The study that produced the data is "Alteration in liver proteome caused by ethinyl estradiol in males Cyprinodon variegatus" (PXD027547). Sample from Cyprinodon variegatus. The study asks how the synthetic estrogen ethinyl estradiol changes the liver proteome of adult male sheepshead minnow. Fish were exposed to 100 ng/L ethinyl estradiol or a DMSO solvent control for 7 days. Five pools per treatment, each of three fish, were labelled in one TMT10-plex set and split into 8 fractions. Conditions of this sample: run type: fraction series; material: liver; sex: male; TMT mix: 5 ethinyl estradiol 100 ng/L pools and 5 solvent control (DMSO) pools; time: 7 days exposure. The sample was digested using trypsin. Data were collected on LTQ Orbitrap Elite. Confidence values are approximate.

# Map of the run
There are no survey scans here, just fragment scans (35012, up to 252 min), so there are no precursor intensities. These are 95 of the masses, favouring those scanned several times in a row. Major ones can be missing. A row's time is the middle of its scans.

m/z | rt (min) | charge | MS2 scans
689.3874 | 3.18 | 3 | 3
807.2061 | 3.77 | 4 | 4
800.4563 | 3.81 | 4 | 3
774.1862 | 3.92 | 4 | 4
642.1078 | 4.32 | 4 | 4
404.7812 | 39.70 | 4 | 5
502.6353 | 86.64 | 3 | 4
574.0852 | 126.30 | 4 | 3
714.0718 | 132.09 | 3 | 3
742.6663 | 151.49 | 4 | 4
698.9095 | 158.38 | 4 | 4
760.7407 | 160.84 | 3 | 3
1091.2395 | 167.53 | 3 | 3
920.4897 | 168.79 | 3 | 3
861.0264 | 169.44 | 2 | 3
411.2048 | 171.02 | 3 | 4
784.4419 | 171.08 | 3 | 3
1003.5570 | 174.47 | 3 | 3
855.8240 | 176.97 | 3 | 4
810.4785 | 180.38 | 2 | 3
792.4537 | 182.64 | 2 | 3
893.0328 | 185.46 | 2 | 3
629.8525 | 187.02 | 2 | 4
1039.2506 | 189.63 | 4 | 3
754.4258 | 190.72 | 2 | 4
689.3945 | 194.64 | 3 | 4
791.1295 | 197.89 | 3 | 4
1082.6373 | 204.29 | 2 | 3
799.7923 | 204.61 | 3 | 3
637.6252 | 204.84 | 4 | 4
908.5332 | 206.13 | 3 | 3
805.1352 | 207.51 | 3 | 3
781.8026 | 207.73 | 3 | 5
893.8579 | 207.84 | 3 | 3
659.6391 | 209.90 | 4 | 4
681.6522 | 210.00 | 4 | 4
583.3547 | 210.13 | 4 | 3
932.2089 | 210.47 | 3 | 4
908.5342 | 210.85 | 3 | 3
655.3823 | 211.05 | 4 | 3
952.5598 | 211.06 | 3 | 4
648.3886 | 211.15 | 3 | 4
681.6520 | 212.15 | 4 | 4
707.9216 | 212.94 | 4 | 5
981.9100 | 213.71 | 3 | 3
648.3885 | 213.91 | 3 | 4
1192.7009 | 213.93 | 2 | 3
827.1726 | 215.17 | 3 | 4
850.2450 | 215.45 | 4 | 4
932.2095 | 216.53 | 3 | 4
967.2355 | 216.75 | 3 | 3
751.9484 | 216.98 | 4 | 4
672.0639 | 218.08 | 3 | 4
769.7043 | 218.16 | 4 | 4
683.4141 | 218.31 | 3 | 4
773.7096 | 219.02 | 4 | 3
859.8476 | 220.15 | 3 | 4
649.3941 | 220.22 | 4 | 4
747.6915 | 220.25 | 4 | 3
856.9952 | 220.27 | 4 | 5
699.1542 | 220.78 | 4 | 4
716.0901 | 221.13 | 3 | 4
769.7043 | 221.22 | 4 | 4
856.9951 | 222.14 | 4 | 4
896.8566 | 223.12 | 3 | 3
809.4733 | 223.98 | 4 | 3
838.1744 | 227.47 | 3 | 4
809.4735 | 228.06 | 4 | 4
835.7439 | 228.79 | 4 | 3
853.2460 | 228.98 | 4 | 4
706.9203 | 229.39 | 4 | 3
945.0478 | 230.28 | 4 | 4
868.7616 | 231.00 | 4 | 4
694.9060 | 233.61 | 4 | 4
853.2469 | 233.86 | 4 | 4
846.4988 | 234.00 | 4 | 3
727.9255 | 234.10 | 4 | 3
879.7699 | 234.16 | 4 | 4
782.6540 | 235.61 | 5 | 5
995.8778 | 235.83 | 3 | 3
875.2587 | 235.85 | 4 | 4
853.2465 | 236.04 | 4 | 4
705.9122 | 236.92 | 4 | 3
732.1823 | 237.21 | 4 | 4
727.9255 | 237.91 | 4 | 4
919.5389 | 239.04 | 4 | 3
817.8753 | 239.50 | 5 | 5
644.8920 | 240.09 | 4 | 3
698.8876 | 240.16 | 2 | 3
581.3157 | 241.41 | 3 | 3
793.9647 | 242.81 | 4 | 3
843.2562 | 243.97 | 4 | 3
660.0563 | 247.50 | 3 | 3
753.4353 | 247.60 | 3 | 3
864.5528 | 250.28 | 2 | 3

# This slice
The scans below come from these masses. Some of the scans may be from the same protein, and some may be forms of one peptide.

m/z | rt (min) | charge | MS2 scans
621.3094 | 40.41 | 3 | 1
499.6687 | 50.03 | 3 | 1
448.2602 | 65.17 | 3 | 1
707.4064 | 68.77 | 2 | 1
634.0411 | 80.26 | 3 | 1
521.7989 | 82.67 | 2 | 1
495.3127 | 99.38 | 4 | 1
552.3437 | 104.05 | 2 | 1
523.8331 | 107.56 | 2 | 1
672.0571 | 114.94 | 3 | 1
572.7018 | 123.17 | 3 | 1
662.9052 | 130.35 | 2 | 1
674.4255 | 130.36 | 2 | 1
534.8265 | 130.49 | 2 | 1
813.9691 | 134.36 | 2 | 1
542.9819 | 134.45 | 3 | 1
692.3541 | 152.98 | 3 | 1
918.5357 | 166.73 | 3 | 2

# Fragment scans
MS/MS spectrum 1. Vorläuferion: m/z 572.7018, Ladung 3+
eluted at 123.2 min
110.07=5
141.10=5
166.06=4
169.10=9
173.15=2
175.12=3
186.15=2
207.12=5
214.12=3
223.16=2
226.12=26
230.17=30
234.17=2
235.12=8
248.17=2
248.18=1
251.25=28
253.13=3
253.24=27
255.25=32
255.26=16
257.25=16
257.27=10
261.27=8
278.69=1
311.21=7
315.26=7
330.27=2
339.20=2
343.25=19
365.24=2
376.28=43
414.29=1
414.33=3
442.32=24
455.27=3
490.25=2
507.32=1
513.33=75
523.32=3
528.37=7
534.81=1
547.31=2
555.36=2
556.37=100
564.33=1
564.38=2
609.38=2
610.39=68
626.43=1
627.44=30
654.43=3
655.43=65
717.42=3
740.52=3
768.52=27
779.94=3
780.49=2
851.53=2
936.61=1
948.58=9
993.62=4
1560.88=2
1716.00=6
Peak assignments: y1 +K[TMT6plex] (376.28) | y2 +H (513.33) | y3 +P (610.39) | y5 +GL (780.49) | y6 +A (851.53) | y7 +P (948.58) | b1 +[TMT6plex]-L (343.25) | b2 +V (442.32) | b3 +N (556.37) | b4 +V (655.43) | b5 +I (768.52) | b7 +PA (936.61) | b8 +G (993.62) | a1 (315.26) | a2 (414.33) | a3 (528.37) | a4 (627.44) | a5 (740.52) | internal PA-CO (141.10) | internal PA (169.10) | internal PH-CO (207.12) | internal VN (214.12) | internal PAG (226.12) | internal PH (235.12) | internal IPAG (339.20) | imm. H (110.07) | tag ion (230.17)
Match: [TMT6plex]-LVNVIPAGLPHK[TMT6plex] [99%]
From: Uncharacterized protein (A0A3Q2DC51)

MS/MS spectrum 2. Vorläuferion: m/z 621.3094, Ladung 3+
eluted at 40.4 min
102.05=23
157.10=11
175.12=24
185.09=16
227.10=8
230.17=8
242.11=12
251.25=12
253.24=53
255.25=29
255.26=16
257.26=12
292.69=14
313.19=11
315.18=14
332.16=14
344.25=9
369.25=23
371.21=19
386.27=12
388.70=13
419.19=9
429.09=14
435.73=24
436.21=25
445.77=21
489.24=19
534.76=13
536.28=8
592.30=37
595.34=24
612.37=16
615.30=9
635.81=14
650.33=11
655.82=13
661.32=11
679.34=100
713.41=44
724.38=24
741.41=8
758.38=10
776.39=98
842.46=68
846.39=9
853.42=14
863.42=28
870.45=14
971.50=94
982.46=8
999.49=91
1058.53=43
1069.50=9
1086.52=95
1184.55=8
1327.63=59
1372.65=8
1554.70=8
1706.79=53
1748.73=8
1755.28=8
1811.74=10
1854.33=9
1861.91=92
Peak assignments: y1 +R (175.12) | y4 +SSS (436.21) | y6 +GV (592.30) | y7 +S (679.34) | y8 +P (776.39) | y8++ (388.70) | y9 +S (863.42) | b1 +[TMT6plex]-R (386.27) | b3 +PE (612.37) | b4 +E (741.41) | b4++ (371.21) | b5 +E (870.45) | b5++ (435.73) | b6 +E (999.49) | b7 +S (1086.52) | b9++ +PS (635.81) | b10 +G (1327.63) | y3-NH3 (332.16) | y4-NH3 (419.19) | y7-H2O (661.32) | y8-H2O (758.38) | y9-NH3 (846.39) | b3-NH3 (595.34) | b4-NH3 (724.38) | b5-NH3 (853.42) | b6-NH3 (982.46) | b7-NH3 (1069.50) | b7-H2O++ (534.76) | a4 (713.41) | a5 (842.46) | a6 (971.50) | a7 (1058.53) | parent-H2O+++ (615.30) | parent (1861.91) | internal GV (157.10) | internal SP (185.09) | internal PE (227.10) | internal PSG (242.11) | imm. E (102.05) | tag ion (230.17)
Match: [TMT6plex]-RPEEEESPSGVSSSR [99%]
From: Protein spinster homolog 1 (A0A3Q2D1E3)

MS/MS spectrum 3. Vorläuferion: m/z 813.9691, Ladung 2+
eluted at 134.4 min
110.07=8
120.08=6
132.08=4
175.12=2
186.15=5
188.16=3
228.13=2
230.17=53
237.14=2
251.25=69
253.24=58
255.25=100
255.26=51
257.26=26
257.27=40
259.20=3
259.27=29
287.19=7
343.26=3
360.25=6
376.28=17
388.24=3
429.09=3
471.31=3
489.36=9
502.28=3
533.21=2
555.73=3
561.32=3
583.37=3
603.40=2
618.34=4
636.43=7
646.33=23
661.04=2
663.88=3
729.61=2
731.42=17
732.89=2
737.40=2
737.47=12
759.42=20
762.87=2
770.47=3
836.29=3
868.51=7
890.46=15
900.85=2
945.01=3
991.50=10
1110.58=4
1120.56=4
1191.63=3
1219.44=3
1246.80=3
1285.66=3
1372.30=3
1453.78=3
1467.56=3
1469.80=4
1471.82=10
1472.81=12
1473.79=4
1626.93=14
Peak assignments: y1 +K[TMT6plex] (376.28) | y2 +L (489.36) | y3 +F (636.43) | y4 +T (737.47) | y5 +M (868.51) | b1 +[TMT6plex]-G (287.19) | b2 +T (388.24) | b4 +GG (502.28) | b6 +SG (646.33) | b7 +I (759.42) | b8 +M (890.46) | b9 +T (991.50) | b10-H2O (1120.56) | a1 (259.20) | a2 (360.25) | a6 (618.34) | a7 (731.42) | parent (1626.93) | imm. F (120.08) | tag ion (230.17)
Match: [TMT6plex]-GTGGSGIMTFLK[TMT6plex] [99%]
From: Indoleamine 2,3-dioxygenase 1 (A0A3Q2CRU4)

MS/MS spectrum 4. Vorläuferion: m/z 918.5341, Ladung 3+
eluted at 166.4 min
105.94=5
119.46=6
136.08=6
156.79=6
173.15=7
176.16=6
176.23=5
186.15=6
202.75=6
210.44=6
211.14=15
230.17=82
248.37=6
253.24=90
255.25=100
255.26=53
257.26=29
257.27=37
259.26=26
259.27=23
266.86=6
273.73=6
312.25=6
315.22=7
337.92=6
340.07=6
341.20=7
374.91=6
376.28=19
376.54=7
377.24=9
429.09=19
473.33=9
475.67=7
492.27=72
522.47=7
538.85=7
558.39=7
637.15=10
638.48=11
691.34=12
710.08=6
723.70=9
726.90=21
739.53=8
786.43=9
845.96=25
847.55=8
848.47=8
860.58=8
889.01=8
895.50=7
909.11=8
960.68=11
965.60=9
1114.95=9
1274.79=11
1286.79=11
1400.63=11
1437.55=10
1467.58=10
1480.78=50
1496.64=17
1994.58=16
Peak assignments: y1 +K[TMT6plex] (376.28) | b1 +[TMT6plex]-F (377.24) | b2 +D (492.27) | b9 (1480.78) | b11++ +PL (845.96) | b12++ +V (895.50) | y3-H2O (558.39) | tag ion (230.17)
Match: [TMT6plex]-FDPFSNEGK[TMT6plex]PLVIQFTVK[TMT6plex] [90%]
From: Calreticulin (A0A3Q2G0E5)

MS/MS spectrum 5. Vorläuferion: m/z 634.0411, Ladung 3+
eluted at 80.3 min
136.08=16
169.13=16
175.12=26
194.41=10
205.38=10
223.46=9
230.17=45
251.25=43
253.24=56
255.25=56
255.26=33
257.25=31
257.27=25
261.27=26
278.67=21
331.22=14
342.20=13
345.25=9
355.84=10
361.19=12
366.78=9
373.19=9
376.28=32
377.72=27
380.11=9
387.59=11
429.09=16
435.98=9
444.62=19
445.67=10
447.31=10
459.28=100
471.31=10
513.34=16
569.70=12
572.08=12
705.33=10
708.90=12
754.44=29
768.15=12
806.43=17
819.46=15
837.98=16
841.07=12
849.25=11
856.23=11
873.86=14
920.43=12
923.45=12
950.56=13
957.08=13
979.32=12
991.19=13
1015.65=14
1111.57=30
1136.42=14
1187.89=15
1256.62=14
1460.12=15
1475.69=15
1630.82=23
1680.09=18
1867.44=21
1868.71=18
Peak assignments: y1 +K[TMT6plex] (376.28) | y2 +H (513.34) | y5 +GPS (754.44) | y5++ (377.72) | b1 +[TMT6plex]-T (331.22) | b2 +Q (459.28) | b7 (950.56) | b6-H2O (819.46) | tag ion (230.17)
Match: [TMT6plex]-TQPPPSLPVGPSHK[TMT6plex] [90%]
From: NADH dehydrogenase [ubiquinone] 1 alpha subcomplex subunit 7 (A0A3Q2EG65)

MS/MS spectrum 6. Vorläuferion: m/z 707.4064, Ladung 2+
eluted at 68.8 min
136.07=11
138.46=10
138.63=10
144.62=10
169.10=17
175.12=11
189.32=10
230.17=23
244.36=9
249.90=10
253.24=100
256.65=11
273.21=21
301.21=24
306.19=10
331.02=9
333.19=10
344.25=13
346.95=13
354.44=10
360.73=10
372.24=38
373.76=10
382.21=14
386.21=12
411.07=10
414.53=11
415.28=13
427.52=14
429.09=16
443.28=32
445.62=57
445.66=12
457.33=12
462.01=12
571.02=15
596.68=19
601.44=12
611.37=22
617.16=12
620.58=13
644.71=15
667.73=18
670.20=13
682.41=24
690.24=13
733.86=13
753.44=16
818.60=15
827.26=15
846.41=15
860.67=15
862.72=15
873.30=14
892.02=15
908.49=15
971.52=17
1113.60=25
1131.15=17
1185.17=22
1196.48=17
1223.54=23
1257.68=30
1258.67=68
Peak assignments: y1 +R (175.12) | y3 +TG (333.19) | y11 (971.52) | y13 +AA (1113.60) | b1 +[TMT6plex]-A (301.21) | b2 +A (372.24) | b3 +A (443.28) | b5 +PA (611.37) | b6 +A (682.41) | b7 +A (753.44) | y4-H2O (386.21) | a1 (273.21) | a2 (344.25) | a3 (415.28) | internal PAAAA (382.21) | tag ion (230.17)
Match: [TMT6plex]-AAAPAAAASVATGR [99%]
From: ATP synthase subunit beta (A0A3Q2CPA7)

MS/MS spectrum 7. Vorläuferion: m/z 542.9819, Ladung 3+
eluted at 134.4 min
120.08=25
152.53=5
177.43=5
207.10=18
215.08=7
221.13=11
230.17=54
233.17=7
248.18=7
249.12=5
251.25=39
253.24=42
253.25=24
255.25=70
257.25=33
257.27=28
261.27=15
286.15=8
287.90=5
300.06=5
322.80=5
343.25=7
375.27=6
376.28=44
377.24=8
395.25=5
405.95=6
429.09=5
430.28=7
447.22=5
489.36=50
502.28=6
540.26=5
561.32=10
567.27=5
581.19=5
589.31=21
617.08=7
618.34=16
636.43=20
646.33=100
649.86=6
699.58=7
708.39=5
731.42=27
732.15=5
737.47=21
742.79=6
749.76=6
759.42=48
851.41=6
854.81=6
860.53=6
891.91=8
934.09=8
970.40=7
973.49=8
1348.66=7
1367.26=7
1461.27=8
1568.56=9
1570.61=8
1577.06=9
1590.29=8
Same neutral mass as scan 3, in a different charge state and at about the same time. The peaks in common include scan 3's b4, b6, b7, y1, y2, y3 and y4.
Peak assignments: y1 +K[TMT6plex] (376.28) | y2 +L (489.36) | y3 +F (636.43) | y4 +T (737.47) | b4 (502.28) | b5 +S (589.31) | b6 +G (646.33) | b7 +I (759.42) | b9-H2O (973.49) | a5 (561.32) | a6 (618.34) | a7 (731.42) | imm. F (120.08) | tag ion (230.17)
Match: [TMT6plex]-GTGGSGIMTFLK[TMT6plex] [99%]
From: Indoleamine 2,3-dioxygenase 1 (A0A3Q2CRU4)

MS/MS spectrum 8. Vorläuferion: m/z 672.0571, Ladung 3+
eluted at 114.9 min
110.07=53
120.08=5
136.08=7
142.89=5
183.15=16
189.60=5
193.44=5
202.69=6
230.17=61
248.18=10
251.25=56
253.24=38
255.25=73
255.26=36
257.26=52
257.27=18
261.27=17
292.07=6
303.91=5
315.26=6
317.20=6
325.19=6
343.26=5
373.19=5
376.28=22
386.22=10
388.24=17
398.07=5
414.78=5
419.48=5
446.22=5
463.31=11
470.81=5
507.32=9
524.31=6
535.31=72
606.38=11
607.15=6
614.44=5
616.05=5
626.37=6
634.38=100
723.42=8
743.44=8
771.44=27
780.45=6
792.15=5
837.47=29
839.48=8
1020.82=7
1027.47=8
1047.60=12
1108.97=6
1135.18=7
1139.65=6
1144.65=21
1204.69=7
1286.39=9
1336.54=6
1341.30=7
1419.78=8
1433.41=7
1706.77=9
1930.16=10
Peak assignments: y1 +K[TMT6plex] (376.28) | y2 +S (463.31) | y3 +Y (626.37) | y4 +P (723.42) | y5 +G (780.45) | y6 +G (837.47) | y8 +PL (1047.60) | y8++ (524.31) | y9 +P (1144.65) | b1 +[TMT6plex]-S (317.20) | b2 +A (388.24) | b3 +F (535.31) | b4 +V (634.38) | b5 +H (771.44) | b5++ (386.22) | a3 (507.32) | a4 (606.38) | a5 (743.44) | internal PLGG (325.19) | imm. H (110.07) | imm. F (120.08) | imm. Y (136.08) | tag ion (230.17)
Match: [TMT6plex]-SAFVHVPPLGGPYSK[TMT6plex] [99%]
From: Pyroglutamyl-peptidase I (A0A3Q2DAE5)

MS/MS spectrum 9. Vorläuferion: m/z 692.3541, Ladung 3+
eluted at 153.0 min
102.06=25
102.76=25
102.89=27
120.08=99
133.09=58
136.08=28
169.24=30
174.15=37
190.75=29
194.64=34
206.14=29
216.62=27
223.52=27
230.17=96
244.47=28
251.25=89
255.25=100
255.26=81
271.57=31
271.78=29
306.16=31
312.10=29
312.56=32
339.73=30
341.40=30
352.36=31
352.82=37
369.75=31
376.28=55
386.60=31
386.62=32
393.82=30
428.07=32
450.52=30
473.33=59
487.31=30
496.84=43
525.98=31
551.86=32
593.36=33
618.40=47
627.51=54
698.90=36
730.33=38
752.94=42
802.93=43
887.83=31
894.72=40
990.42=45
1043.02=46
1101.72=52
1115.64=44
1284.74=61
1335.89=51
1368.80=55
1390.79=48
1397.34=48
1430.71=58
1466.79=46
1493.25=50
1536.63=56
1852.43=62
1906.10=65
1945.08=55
Peak assignments: no ion series assigned
Match: unassigned

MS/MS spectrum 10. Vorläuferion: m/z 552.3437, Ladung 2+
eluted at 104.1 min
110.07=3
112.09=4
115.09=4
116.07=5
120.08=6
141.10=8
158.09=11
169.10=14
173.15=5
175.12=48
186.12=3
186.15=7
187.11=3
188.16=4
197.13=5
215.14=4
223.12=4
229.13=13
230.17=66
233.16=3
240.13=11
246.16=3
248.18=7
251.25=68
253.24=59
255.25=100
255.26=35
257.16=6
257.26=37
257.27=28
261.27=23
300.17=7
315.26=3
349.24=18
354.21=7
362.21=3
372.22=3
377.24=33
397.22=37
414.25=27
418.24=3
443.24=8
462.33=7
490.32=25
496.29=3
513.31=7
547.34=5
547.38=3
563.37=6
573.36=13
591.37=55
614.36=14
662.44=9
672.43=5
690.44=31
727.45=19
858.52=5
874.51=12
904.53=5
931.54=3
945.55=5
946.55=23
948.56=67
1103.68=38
Peak assignments: y1 +R (175.12) | y2 +A (246.16) | y4 +PA (414.25) | y5 +V (513.31) | y5++ (257.16) | y6 +T (614.36) | y7 +I (727.45) | b1 +[TMT6plex]-F (377.24) | b2 +I (490.32) | b3 +T (591.37) | b4 +V (690.44) | b6 +PA (858.52) | y1-NH3 (158.09) | y2-NH3 (229.13) | y3-NH3 (300.17) | y4-NH3 (397.22) | y5-NH3 (496.29) | b3-H2O (573.36) | b4-H2O (672.43) | a1 (349.24) | a2 (462.33) | a3 (563.37) | a4 (662.44) | parent (1103.68) | internal PAA (240.13) | imm. R-NH3 (112.09) | imm. F (120.08) | tag ion (230.17)
Match: [TMT6plex]-FITVPAAR [99%]
From: Indoleamine 2,3-dioxygenase 1 (A0A3Q2CRU4)

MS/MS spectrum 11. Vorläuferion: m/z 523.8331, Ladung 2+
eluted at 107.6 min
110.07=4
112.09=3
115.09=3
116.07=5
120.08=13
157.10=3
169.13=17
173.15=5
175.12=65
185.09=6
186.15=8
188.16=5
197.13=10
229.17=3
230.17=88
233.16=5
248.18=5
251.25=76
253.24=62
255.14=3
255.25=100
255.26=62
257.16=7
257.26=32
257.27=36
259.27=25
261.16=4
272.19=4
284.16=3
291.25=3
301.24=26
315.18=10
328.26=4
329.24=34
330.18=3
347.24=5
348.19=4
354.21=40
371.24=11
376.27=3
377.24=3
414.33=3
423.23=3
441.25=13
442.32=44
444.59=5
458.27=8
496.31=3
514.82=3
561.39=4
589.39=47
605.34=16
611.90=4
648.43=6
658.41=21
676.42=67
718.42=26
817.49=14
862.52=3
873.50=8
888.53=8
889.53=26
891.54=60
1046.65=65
Peak assignments: y1 +R (175.12) | y3 +PV (371.24) | y4 +S (458.27) | y5 +F (605.34) | y6 +L (718.42) | b1 +[TMT6plex]-V (329.24) | b2 +L (442.32) | b3 +F (589.39) | b4 +S (676.42) | y2-NH3 (257.16) | y3-NH3 (354.21) | y4-NH3 (441.25) | b4-H2O (658.41) | a1 (301.24) | a2 (414.33) | a3 (561.39) | a4 (648.43) | parent-H2O++ (514.82) | parent (1046.65) | internal SPV (284.16) | internal LFS-H2O (330.18) | internal LFS (348.19) | imm. R-NH3 (112.09) | imm. F (120.08) | tag ion (230.17)
Match: [TMT6plex]-VLFSPVR [98%]
From: Major vault protein (A0A3Q2D114)

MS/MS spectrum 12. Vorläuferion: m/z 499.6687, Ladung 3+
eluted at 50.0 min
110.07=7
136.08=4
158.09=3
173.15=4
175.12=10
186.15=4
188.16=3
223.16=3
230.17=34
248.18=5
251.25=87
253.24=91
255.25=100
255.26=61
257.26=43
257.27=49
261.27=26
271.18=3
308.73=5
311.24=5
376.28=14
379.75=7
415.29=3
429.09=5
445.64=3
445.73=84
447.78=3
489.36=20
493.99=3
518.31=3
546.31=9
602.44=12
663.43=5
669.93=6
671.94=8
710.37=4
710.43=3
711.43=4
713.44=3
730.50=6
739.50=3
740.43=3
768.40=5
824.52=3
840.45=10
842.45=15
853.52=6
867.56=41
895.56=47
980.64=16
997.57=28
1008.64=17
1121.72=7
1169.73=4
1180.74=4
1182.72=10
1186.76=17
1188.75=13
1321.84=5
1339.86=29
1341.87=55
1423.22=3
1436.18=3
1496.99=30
Peak assignments: y1 +K[TMT6plex] (376.28) | y2 +I (489.36) | y3 +L (602.44) | y4 +H (739.50) | b3++ +[TMT6plex]-GK[TMT6plex]N (379.75) | b4 +H (895.56) | b5 +L (1008.64) | b6 +I (1121.72) | a3 (730.50) | a4 (867.56) | a5 (980.64) | parent-NH3+++ (493.99) | parent (1496.99) | imm. H (110.07) | tag ion (230.17)
Match: [TMT6plex]-GK[TMT6plex]NHLIK[TMT6plex] [90%]
From: Calreticulin (A0A3Q2G0E5)

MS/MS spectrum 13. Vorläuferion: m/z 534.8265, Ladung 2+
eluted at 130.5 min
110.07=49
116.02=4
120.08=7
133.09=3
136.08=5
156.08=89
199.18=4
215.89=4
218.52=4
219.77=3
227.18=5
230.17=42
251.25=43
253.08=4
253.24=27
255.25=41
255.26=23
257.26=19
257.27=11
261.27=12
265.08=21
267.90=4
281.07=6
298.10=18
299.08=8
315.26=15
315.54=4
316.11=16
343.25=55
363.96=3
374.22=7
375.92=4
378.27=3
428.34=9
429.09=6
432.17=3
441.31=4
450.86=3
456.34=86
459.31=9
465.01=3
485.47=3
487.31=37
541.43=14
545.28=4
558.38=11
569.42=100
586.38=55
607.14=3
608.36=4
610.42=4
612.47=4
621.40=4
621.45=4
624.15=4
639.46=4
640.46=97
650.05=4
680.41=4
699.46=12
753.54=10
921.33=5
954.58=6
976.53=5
Peak assignments: y1 +H (156.08) | y2 +C[Carbamidomethyl] (316.11) | b1 +[TMT6plex]-L (343.25) | b2 +L (456.34) | b3 +L (569.42) | b4 +A (640.46) | b5 +I (753.54) | y2-H2O (298.10) | a1 (315.26) | a2 (428.34) | a3 (541.43) | a4 (612.47) | internal LL-CO (199.18) | internal LL (227.18) | imm. H (110.07) | tag ion (230.17)
Match: [TMT6plex]-LLLAIC[Carbamidomethyl]H [95%]
From: Annexin (A0A3Q2CQ09)

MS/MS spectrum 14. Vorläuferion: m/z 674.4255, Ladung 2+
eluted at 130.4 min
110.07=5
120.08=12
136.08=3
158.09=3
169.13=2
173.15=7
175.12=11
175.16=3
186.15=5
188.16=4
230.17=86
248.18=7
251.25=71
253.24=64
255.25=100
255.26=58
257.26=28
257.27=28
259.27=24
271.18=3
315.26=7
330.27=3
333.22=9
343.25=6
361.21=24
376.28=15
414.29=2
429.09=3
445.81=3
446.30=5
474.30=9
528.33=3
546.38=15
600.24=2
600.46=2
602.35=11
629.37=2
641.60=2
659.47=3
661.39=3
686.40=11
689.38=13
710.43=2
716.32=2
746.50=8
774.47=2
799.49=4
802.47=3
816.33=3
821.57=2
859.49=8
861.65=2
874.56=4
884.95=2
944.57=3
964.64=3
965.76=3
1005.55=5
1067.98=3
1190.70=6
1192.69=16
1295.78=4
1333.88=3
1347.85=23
Peak assignments: y1 +K[TMT6plex] (376.28) | y3 +GL (546.38) | y4 +L (659.47) | y5 +S (746.50) | y6 +Q (874.56) | b1 +[TMT6plex]-M (361.21) | b2 +L (474.30) | b3 +Q (602.35) | b4 +S (689.38) | b5 +L (802.47) | b6 +G (859.49) | a1 (333.22) | a2 (446.30) | a4 (661.39) | a5 (774.47) | parent (1347.85) | tag ion (230.17)
Match: [TMT6plex]-MLQSLGLK[TMT6plex] [99%]
From: Major vault protein (A0A3Q2D114)
Further peaks fit a co-eluting peptide: [TMT6plex]-LANTGLFNLR/2 at m/z 674.40, with y1 (175.12) | b2 (414.29) | b3 (528.33) | b5 (686.40) | b6 (799.49) | y9 (1005.55)

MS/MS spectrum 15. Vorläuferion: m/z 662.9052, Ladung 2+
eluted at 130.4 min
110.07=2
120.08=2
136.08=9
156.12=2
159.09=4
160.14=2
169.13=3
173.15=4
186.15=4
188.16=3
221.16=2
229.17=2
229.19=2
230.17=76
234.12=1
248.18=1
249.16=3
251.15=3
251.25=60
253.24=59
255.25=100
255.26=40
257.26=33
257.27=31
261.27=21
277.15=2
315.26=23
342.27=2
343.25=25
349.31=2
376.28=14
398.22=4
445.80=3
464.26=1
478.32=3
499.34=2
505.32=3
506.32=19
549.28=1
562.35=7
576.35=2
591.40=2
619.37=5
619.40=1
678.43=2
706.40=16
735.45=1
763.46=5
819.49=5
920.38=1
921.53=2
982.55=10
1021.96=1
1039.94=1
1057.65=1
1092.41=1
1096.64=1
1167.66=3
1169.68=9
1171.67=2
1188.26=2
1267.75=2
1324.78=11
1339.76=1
Peak assignments: y1 +K[TMT6plex] (376.28) | y2 +W (562.35) | y4 +SG (706.40) | y5 +L (819.49) | y6 +Y (982.55) | b1 +[TMT6plex]-I (343.25) | b2 +Y (506.32) | b3 +L (619.40) | b5 +SG (763.46) | a1 (315.26) | a2 (478.32) | a3 (591.40) | a5 (735.45) | imm. Y (136.08) | imm. W (159.09) | tag ion (230.17)
Match: [TMT6plex]-IYLSGWK[TMT6plex] [99%]
From: Indoleamine 2,3-dioxygenase 1 (A0A3Q2CRU4)

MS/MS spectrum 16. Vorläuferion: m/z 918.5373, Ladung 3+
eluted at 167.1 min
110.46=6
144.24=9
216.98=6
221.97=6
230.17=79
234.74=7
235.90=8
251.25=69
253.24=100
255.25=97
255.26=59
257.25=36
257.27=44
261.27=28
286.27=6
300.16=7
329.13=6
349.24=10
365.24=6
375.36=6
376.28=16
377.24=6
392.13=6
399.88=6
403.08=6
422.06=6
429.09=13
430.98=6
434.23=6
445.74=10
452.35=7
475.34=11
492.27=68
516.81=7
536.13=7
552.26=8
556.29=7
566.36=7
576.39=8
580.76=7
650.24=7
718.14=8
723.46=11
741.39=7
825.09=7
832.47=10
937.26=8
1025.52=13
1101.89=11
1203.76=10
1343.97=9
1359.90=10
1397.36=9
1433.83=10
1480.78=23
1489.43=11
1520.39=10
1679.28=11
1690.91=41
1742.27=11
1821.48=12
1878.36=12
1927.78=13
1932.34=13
Same precursor as scan 4. The peaks in common include that scan's b1, b2, b9 and y1.
Peak assignments: y1 +K[TMT6plex] (376.28) | y2 +V (475.34) | y3 +T (576.39) | y4 +F (723.46) | b1 +[TMT6plex]-F (377.24) | b2 +D (492.27) | b9 (1480.78) | b11 +PL (1690.91) | a1 (349.24) | tag ion (230.17)
Match: [TMT6plex]-FDPFSNEGK[TMT6plex]PLVIQFTVK[TMT6plex] [90%]
From: Calreticulin (A0A3Q2G0E5)

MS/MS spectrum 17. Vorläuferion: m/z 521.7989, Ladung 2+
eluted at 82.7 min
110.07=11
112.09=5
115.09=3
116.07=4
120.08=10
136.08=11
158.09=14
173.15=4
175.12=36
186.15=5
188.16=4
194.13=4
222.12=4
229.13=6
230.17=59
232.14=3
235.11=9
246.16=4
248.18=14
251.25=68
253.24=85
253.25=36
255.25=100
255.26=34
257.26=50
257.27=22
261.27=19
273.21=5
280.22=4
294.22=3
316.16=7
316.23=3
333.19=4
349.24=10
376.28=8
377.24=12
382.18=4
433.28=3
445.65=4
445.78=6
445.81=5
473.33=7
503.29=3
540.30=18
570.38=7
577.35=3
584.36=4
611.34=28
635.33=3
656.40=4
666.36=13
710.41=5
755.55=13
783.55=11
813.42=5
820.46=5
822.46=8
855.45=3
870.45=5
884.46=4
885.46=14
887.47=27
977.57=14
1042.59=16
Peak assignments: y1 +R (175.12) | y2 +A (246.16) | y3 +S (333.19) | y5 +AV (503.29) | y6 +Y (666.36) | b1 +[TMT6plex]-F (377.24) | b2 +Y (540.30) | b3 +A (611.34) | b4 +V (710.41) | y1-NH3 (158.09) | y2-NH3 (229.13) | y3-NH3 (316.16) | a1 (349.24) | parent (1042.59) | imm. R-NH3 (112.09) | imm. F (120.08) | imm. Y (136.08) | tag ion (230.17)
Match: [TMT6plex]-FYAVSAR [99%]
From: Calreticulin (A0A3Q2G0E5)

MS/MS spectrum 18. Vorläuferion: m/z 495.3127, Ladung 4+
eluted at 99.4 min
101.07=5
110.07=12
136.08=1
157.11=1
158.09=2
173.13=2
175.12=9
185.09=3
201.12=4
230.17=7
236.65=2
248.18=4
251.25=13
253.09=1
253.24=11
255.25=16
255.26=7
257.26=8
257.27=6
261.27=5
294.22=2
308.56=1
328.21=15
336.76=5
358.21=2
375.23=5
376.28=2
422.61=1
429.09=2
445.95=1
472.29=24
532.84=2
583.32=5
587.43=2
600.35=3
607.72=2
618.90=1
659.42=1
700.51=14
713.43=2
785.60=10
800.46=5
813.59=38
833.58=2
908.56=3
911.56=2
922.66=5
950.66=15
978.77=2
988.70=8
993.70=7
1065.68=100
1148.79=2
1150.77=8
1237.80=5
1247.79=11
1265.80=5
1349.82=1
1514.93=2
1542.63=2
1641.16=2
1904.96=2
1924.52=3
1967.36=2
Peak assignments: y1 +R (175.12) | y3 +SL (375.23) | y4 +P (472.29) | y4++ (236.65) | y5 +Q (600.35) | y6 +L (713.43) | y7 +S (800.46) | y10++ +HDI (583.32) | b1 +[TMT6plex]-K[TMT6plex] (587.43) | b1++ (294.22) | b2 +L (700.51) | b3 +I (813.59) | b4 +H (950.66) | b5 +D (1065.68) | b7 +IS (1265.80) | b7+++ (422.61) | y1-H2O (157.11) | y1-NH3 (158.09) | y3-NH3 (358.21) | b7-H2O (1247.79) | a3 (785.60) | a4 (922.66) | a7 (1237.80) | internal IS-CO (173.13) | internal PS (185.09) | internal IS (201.12) | internal HD (253.09) | imm. Q (101.07) | imm. H (110.07) | tag ion (230.17)
Match: [TMT6plex]-K[TMT6plex]LIHDISLQPSLR [99%]
From: Indoleamine 2,3-dioxygenase 1 (A0A3Q2CRU4)

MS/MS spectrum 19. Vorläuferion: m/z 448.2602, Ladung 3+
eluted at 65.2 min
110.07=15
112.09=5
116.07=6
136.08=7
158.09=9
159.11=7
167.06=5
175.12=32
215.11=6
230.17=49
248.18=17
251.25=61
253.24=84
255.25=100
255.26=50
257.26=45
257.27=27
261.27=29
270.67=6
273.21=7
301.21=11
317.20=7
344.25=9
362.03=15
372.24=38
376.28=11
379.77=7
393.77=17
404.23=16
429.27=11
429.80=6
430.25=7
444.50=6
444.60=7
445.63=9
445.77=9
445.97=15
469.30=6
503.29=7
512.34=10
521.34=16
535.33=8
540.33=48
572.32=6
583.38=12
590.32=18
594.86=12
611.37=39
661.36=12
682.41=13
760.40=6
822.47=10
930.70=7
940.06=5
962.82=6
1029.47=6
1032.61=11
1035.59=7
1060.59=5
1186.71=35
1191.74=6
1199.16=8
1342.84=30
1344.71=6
Compared with scan 6, this peptide measures about 71.04 Da lighter. The peaks in common include scan 6's b1, b2 and y1. Moved by the same mass: that scan's b5 to 540.33 (b4 here), b6 to 611.37 (b5 here), b7 to 682.41 (b6 here).
Peak assignments: y1 +R (175.12) | y4 +ATG (404.23) | y5 +V (503.29) | y6 +S (590.32) | y7 +A (661.36) | b1 +[TMT6plex]-A (301.21) | b2 +A (372.24) | b3 +P (469.30) | b4 +A (540.33) | b5 +A (611.37) | b6 +A (682.41) | y1-NH3 (158.09) | y2-NH3 (215.11) | y6-H2O (572.32) | b8-H2O (822.47) | a1 (273.21) | a2 (344.25) | a4 (512.34) | a5 (583.38) | imm. R-NH3 (112.09) | tag ion (230.17)
Match: [TMT6plex]-AAPAAAASVATGR [99%]
From: ATP synthase subunit beta (A0A3Q2CPA7)

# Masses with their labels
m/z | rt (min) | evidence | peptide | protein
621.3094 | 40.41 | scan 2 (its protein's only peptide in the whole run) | [TMT6plex]-RPEEEESPSGVSSSR | Protein spinster homolog 1 (A0A3Q2D1E3) (rests on one peptide)
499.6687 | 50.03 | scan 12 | [TMT6plex]-GK[TMT6plex]NHLIK[TMT6plex] | Calreticulin (A0A3Q2G0E5)
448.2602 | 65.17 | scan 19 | [TMT6plex]-AAPAAAASVATGR | ATP synthase subunit beta (A0A3Q2CPA7)
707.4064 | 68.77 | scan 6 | [TMT6plex]-AAAPAAAASVATGR | ATP synthase subunit beta (A0A3Q2CPA7)
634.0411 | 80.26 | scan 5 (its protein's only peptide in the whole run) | [TMT6plex]-TQPPPSLPVGPSHK[TMT6plex] | NADH dehydrogenase [ubiquinone] 1 alpha subcomplex subunit 7 (A0A3Q2EG65) (rests on one peptide)
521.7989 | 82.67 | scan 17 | [TMT6plex]-FYAVSAR | Calreticulin (A0A3Q2G0E5)
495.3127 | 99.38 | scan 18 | [TMT6plex]-K[TMT6plex]LIHDISLQPSLR | Indoleamine 2,3-dioxygenase 1 (A0A3Q2CRU4)
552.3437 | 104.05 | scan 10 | [TMT6plex]-FITVPAAR | Indoleamine 2,3-dioxygenase 1 (A0A3Q2CRU4)
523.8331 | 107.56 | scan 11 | [TMT6plex]-VLFSPVR | Major vault protein (A0A3Q2D114)
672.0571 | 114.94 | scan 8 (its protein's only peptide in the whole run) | [TMT6plex]-SAFVHVPPLGGPYSK[TMT6plex] | Pyroglutamyl-peptidase I (A0A3Q2DAE5) (rests on one peptide)
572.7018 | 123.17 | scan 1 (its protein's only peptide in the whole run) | [TMT6plex]-LVNVIPAGLPHK[TMT6plex] | Uncharacterized protein (A0A3Q2DC51) (rests on one peptide)
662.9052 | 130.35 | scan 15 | [TMT6plex]-IYLSGWK[TMT6plex] | Indoleamine 2,3-dioxygenase 1 (A0A3Q2CRU4)
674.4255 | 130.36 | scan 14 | [TMT6plex]-MLQSLGLK[TMT6plex] | Major vault protein (A0A3Q2D114)
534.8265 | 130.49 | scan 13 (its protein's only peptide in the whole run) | [TMT6plex]-LLLAIC[Carbamidomethyl]H | Annexin (A0A3Q2CQ09) (rests on one peptide)
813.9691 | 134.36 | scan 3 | [TMT6plex]-GTGGSGIMTFLK[TMT6plex] | Indoleamine 2,3-dioxygenase 1 (A0A3Q2CRU4)
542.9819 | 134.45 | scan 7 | [TMT6plex]-GTGGSGIMTFLK[TMT6plex] | Indoleamine 2,3-dioxygenase 1 (A0A3Q2CRU4)
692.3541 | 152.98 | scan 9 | unknown | -
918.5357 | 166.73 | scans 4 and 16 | [TMT6plex]-FDPFSNEGK[TMT6plex]PLVIQFTVK[TMT6plex] | Calreticulin (A0A3Q2G0E5)

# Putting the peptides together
- Scans 3, 7, 10, 15 and 18: 4 peptides of Indoleamine 2,3-dioxygenase 1 (A0A3Q2CRU4). These scans cover residues 234-240, 304-316, 352-359 and 386-397 of its 417 residues.
- Scans 4, 12, 16 and 17: 3 peptides of Calreticulin (A0A3Q2G0E5). These scans cover residues 73-97 and 151-157 of its 421 residues.
- Scans 6 and 19: 2 peptides of ATP synthase subunit beta (A0A3Q2CPA7). These scans cover residues 39-52 of its 518 residues.
- Scans 11 and 14: 2 peptides of Major vault protein (A0A3Q2D114). These scans cover residues 56-62 and 843-850 of its 881 residues.